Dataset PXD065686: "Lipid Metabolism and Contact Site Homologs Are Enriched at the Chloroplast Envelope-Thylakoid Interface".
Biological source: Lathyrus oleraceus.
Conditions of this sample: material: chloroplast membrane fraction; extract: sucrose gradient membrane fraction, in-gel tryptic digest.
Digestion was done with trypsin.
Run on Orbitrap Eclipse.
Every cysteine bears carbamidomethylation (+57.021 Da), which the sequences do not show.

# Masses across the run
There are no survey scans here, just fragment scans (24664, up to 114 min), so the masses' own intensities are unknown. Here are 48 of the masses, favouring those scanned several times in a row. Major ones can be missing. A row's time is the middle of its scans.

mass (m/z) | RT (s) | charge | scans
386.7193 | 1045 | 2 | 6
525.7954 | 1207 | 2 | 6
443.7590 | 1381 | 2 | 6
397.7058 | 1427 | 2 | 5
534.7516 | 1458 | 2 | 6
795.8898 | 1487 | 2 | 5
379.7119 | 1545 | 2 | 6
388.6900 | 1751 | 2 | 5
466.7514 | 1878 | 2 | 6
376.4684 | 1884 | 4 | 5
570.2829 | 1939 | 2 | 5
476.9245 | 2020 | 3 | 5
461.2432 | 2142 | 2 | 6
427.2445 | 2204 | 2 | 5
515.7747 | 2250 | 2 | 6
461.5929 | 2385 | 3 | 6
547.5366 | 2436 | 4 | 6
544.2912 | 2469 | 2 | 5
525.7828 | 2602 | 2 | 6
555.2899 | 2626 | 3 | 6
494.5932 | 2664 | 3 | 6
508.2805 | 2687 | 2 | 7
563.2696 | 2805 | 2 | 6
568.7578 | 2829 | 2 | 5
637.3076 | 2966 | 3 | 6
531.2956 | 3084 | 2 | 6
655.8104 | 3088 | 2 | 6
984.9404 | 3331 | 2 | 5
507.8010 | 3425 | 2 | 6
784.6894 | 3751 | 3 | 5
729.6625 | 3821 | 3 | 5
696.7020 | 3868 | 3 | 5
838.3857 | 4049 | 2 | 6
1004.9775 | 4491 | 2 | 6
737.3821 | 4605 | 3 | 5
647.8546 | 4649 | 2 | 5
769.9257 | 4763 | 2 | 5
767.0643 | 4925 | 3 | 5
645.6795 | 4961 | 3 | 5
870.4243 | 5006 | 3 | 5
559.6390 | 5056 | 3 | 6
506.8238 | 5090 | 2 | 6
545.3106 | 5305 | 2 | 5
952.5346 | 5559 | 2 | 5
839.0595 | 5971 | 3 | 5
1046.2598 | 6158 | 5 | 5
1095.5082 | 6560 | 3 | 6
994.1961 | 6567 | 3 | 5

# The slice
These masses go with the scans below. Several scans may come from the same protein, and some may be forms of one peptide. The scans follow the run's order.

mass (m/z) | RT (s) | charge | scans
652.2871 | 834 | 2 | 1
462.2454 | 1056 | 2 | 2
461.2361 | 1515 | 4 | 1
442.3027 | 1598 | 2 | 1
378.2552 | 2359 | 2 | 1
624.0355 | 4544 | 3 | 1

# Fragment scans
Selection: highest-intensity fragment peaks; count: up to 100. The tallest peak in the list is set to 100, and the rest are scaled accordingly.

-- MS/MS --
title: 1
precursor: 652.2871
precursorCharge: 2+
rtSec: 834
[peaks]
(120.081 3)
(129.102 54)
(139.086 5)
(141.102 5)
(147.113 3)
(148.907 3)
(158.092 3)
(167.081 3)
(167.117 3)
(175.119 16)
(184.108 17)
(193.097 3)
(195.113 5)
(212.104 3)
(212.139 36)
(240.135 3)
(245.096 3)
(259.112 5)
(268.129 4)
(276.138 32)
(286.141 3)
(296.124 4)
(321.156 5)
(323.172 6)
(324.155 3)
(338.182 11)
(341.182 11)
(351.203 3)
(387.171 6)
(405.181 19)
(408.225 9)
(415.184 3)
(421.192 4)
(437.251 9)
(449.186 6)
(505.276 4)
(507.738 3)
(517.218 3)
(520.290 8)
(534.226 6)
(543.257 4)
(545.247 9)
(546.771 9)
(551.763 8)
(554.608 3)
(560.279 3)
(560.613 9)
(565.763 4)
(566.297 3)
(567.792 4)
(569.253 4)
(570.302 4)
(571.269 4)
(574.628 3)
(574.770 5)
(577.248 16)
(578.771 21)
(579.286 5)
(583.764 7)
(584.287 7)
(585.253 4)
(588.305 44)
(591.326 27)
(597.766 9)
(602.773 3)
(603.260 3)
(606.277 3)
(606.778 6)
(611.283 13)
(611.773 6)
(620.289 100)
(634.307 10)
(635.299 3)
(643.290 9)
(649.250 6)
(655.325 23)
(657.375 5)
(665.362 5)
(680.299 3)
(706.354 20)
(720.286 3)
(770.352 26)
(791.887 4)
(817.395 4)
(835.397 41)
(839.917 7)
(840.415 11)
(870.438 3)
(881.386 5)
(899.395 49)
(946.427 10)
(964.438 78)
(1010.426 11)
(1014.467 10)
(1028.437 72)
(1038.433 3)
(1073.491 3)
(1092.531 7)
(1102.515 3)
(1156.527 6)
Candidate peptides: {"M(+15.99)KEEDAM(+15.99)VYR": "99%"}
From: AB hydrolase-1 domain-containing protein (KIW84_046189, A0A9D4XN65)
Fragment assignments:
ion	m/z
y1+	175.12
y2+	338.18
y3+	437.25
y4+	584.29
y5+	655.33
y6+	770.35
y7+	899.40
y8+	1028.44
y9+	1156.53
y9++	578.77
b2+	276.14
b3+	405.18
b4+	534.23
b5+	649.25
b6+	720.29
y1-NH3+	158.09
y2-NH3+	321.16
y4-CH4SO+	520.29
y5-CH4SO+	591.33
y6-CH4SO+	706.35
y7-CH4SO+	835.40
y7-H2O+	881.39
y8-CH4SO+	964.44
y8-H2O+	1010.43
y9-CH4SO+	1092.53
y9-CH4SO++	546.77
b2-CH4SO+	212.14
b2-NH3+	259.11
b3-CH4SO+	341.18
b3-H2O+	387.17
b5-CH4SO+	585.25
prec-CH4SO++	620.29

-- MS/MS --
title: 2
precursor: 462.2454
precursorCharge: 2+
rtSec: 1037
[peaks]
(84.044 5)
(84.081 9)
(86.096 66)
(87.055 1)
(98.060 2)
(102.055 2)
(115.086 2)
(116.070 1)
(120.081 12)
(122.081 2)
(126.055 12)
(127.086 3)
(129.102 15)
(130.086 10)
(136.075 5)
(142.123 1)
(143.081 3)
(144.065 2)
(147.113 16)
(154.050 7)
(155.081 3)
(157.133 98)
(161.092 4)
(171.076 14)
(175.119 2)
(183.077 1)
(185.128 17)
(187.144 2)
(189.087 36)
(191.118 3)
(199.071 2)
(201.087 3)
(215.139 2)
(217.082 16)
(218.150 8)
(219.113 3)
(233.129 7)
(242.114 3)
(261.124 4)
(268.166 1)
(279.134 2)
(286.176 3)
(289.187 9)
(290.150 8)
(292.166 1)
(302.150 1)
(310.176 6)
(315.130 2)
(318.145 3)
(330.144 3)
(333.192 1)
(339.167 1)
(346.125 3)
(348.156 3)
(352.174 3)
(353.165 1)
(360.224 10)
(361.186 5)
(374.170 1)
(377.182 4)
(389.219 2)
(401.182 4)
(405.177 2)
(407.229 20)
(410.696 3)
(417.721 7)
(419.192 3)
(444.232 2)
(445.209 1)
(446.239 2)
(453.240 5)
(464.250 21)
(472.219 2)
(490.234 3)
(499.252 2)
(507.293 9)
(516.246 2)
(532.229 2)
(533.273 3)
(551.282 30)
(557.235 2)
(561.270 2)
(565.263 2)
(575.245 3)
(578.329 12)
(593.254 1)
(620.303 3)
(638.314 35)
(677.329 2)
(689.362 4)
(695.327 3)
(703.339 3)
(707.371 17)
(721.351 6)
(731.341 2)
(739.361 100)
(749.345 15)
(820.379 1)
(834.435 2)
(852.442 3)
Candidate peptides: {"ALTSSGPYK": "99%"}
From: AB hydrolase-1 domain-containing protein (KIW84_046189, A0A9D4XN65)
Fragment assignments:
ion	m/z
y1+	147.11
y2+	310.18
y3+	407.23
y4+	464.25
y5+	551.28
y6+	638.31
y7+	739.36
y8+	852.44
b2+	185.13
b3+	286.18
y1-H2O+	129.10
y1-NH3+	130.09
y2-H2O+	292.17
y3-H2O+	389.22
y4-H2O+	446.24
y5-H2O+	533.27
y6-H2O+	620.30
y7-H2O+	721.35
y8-H2O+	834.44
y8-H2O++	417.72
b3-H2O+	268.17
b6-H2O+	499.25
a2+	157.13
prec-H2O++	453.24
internal-GP-CO	127.09
internal-GP	155.08
internal-TS-CO	161.09
internal-TS-H2O	171.08
internal-LT-CO	187.14
internal-TS	189.09
internal-LT	215.14
internal-PY-CO	233.13
internal-SGP	242.11
internal-PY	261.12
internal-GPY	318.15
internal-SGPY	405.18
Imm-K-NH3	84.08
Imm-L/I	86.10
Imm-Y	136.08
Probably mixed in: SEEAFAAAK (2+), giving b2+ 217.08, y2+ 218.15, y3+ 289.19, b3+ 346.13, y4+ 360.22, y5+ 507.29, y6+ 578.33, y7+ 707.37

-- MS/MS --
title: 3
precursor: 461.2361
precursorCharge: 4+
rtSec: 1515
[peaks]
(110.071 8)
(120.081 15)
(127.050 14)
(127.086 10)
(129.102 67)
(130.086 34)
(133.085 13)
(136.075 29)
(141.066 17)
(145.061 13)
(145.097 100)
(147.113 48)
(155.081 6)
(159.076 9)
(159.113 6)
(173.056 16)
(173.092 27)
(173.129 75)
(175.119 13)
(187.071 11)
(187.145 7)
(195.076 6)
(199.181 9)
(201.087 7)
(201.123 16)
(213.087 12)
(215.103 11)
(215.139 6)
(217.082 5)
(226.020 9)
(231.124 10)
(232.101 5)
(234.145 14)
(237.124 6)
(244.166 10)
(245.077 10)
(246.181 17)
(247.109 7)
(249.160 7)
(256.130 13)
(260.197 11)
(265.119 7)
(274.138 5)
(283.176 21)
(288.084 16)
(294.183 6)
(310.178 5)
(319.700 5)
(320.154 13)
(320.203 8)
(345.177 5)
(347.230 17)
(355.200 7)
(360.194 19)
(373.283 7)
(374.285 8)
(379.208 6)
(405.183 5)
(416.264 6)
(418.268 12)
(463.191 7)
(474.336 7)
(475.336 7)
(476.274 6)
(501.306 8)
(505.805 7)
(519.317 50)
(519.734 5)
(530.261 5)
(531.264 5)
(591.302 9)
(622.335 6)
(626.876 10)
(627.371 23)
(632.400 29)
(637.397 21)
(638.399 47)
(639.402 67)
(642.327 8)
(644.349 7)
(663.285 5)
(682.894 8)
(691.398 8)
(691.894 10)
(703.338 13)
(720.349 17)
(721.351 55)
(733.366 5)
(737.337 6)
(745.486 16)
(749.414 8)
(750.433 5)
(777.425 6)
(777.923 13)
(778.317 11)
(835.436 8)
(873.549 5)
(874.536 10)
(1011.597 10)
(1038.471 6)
Candidate peptides: no peptide assigned

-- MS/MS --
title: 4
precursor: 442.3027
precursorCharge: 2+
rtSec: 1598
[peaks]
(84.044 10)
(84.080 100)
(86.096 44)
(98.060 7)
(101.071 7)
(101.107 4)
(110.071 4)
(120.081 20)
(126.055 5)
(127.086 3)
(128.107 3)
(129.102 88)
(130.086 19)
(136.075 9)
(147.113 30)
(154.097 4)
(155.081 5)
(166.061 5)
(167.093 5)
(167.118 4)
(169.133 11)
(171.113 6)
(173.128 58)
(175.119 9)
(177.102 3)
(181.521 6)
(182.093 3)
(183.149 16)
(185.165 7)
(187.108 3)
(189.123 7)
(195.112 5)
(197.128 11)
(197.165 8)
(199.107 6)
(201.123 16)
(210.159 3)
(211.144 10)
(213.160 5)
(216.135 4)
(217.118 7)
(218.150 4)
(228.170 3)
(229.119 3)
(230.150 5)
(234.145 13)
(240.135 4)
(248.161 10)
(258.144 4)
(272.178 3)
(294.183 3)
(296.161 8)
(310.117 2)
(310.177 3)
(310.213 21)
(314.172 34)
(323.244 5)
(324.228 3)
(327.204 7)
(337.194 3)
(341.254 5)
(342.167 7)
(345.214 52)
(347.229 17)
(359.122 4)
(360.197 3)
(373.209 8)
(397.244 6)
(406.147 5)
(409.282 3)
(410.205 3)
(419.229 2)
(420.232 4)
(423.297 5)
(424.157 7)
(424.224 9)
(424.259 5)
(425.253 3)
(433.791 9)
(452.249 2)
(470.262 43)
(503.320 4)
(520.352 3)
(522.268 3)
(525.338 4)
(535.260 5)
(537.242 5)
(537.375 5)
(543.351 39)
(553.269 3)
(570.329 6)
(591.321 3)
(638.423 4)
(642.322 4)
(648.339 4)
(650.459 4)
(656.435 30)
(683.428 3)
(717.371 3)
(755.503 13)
Candidate peptides: {"KVLPVLSK": "99%"}
From: AB hydrolase-1 domain-containing protein (KIW84_046189, A0A9D4XN65)
Fragment assignments:
ion	m/z
y1+	147.11
y2+	234.15
y3+	347.23
y5+	543.35
y5++	272.18
y6+	656.44
y7+	755.50
b2+	228.17
b3+	341.25
b5+	537.38
b6+	650.46
y1-H2O+	129.10
y1-NH3+	130.09
y2-H2O+	216.14
y2-NH3+	217.12
y5-H2O+	525.34
y6-H2O+	638.42
b2-H2O+	210.16
b2-NH3+	211.14
b3-H2O+	323.24
b3-NH3+	324.23
b5-NH3+	520.35
a1+	101.11
prec-NH3++	433.79
internal-VLP	310.21
internal-PVLS	397.24
internal-VLPV	409.28
internal-LPVL	423.30
Imm-K-NH3	84.08
Imm-L/I	86.10

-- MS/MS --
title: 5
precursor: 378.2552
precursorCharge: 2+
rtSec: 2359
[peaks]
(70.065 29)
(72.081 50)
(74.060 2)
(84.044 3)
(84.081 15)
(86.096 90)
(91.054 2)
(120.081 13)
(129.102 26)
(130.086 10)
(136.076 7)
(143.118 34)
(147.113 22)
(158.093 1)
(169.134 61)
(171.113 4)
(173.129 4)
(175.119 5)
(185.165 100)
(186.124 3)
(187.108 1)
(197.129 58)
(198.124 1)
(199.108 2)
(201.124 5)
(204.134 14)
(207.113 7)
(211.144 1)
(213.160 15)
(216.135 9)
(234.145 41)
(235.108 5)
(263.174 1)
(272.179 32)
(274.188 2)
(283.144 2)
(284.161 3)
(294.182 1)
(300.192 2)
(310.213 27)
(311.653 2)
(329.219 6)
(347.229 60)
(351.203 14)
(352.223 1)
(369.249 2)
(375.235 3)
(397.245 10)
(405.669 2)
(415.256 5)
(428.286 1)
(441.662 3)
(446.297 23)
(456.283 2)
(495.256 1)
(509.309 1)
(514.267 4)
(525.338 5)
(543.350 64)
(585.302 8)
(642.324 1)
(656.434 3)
Against scan 4, the neutral mass is about 128.10 Da lighter. The peaks in common include that scan's y1+, y2+, y3+, y5+, y5++ and y6+. Shifted by that mass: scan 4's b3+ to 213.16 (b2+ here).
Candidate peptides: {"VLPVLSK": "99%"}
From: AB hydrolase-1 domain-containing protein (KIW84_046189, A0A9D4XN65)
Fragment assignments:
ion	m/z
y1+	147.11
y2+	234.15
y3+	347.23
y4+	446.30
y5+	543.35
y5++	272.18
y6+	656.43
b2+	213.16
b3+	310.21
y1-H2O+	129.10
y1-NH3+	130.09
y2-H2O+	216.14
y3-H2O+	329.22
y4-H2O+	428.29
y5-H2O+	525.34
y5-H2O++	263.17
a2+	185.17
prec-H2O++	369.25
internal-PV-CO	169.13
internal-LS-CO	173.13
internal-PV	197.13
internal-LS	201.12
internal-LP	211.14
internal-VLS	300.19
internal-PVLS	397.25
Imm-P	70.07
Imm-V	72.08
Imm-K-NH3	84.08
Imm-L/I	86.10

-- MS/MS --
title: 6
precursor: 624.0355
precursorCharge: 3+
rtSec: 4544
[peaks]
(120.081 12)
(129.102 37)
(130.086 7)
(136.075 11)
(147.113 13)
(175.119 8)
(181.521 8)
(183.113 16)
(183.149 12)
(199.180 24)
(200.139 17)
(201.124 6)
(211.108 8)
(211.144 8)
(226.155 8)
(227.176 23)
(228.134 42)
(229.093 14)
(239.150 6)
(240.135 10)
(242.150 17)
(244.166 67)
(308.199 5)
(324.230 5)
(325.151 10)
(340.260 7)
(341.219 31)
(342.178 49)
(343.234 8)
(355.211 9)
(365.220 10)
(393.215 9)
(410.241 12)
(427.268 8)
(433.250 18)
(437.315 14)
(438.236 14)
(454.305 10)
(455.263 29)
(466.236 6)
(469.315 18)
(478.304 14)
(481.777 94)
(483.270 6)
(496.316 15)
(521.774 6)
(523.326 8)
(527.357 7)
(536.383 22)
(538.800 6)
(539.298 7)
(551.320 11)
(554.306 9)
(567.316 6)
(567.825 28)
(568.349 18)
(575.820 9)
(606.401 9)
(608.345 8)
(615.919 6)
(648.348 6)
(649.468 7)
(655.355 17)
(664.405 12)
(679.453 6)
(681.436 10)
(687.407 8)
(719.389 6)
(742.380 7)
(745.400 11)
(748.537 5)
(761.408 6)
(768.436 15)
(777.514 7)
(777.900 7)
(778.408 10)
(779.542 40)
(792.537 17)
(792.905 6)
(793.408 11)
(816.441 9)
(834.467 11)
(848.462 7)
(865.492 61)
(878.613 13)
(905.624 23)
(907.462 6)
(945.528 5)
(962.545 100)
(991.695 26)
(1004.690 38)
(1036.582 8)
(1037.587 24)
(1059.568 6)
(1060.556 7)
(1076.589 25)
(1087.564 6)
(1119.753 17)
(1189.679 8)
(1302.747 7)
Candidate peptides: {"INNLILINPPLTAQHAK": "99%"}
From: AB hydrolase-1 domain-containing protein (KIW84_046189, A0A9D4XN65)
Fragment assignments:
ion	m/z
y1+	147.11
y3+	355.21
y4+	483.27
y5+	554.31
y6+	655.36
y7+	768.44
y8+	865.49
y8++	433.25
y9+	962.55
y9++	481.78
y10+	1076.59
y10++	538.80
y11+	1189.68
y12+	1302.75
b2+	228.13
b3+	342.18
b4+	455.26
b5+	568.35
b6+	681.44
y1-H2O+	129.10
y1-NH3+	130.09
y2-NH3+	201.12
y4-NH3+	466.24
y8-NH3+	848.46
y9-NH3+	945.53
y10-NH3+	1059.57
b2-NH3+	211.11
b3-NH3+	325.15
b4-NH3+	438.24
b5-NH3+	551.32
b6-NH3+	664.41
a2+	200.14
a4+	427.27
internal-PL-CO	183.15
internal-LI-CO	199.18
internal-PL	211.14
internal-LI	227.18
internal-NN	229.09
internal-PPL	308.20
internal-LIL	340.26
internal-NLI	341.22
internal-NLIL	454.31
internal-PPLTAQ	608.35
internal-PLTAQH	648.35
y10++ 13C	539.30

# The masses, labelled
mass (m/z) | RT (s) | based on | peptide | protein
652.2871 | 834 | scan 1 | M(+15.99)KEEDAM(+15.99)VYR | AB hydrolase-1 domain-containing protein (A0A9D4XN65)
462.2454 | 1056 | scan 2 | ALTSSGPYK | AB hydrolase-1 domain-containing protein (A0A9D4XN65)
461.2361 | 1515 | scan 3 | no label | -
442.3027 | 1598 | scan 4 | KVLPVLSK | AB hydrolase-1 domain-containing protein (A0A9D4XN65)
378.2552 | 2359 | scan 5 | VLPVLSK | AB hydrolase-1 domain-containing protein (A0A9D4XN65)
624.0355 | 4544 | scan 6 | INNLILINPPLTAQHAK | AB hydrolase-1 domain-containing protein (A0A9D4XN65)

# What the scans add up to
- Scans 1, 2, 4, 5 and 6: 5 peptides of AB hydrolase-1 domain-containing protein (KIW84_046189, A0A9D4XN65). These scans cover residues 169-176, 246-262 and 290-308 of its 409 residues.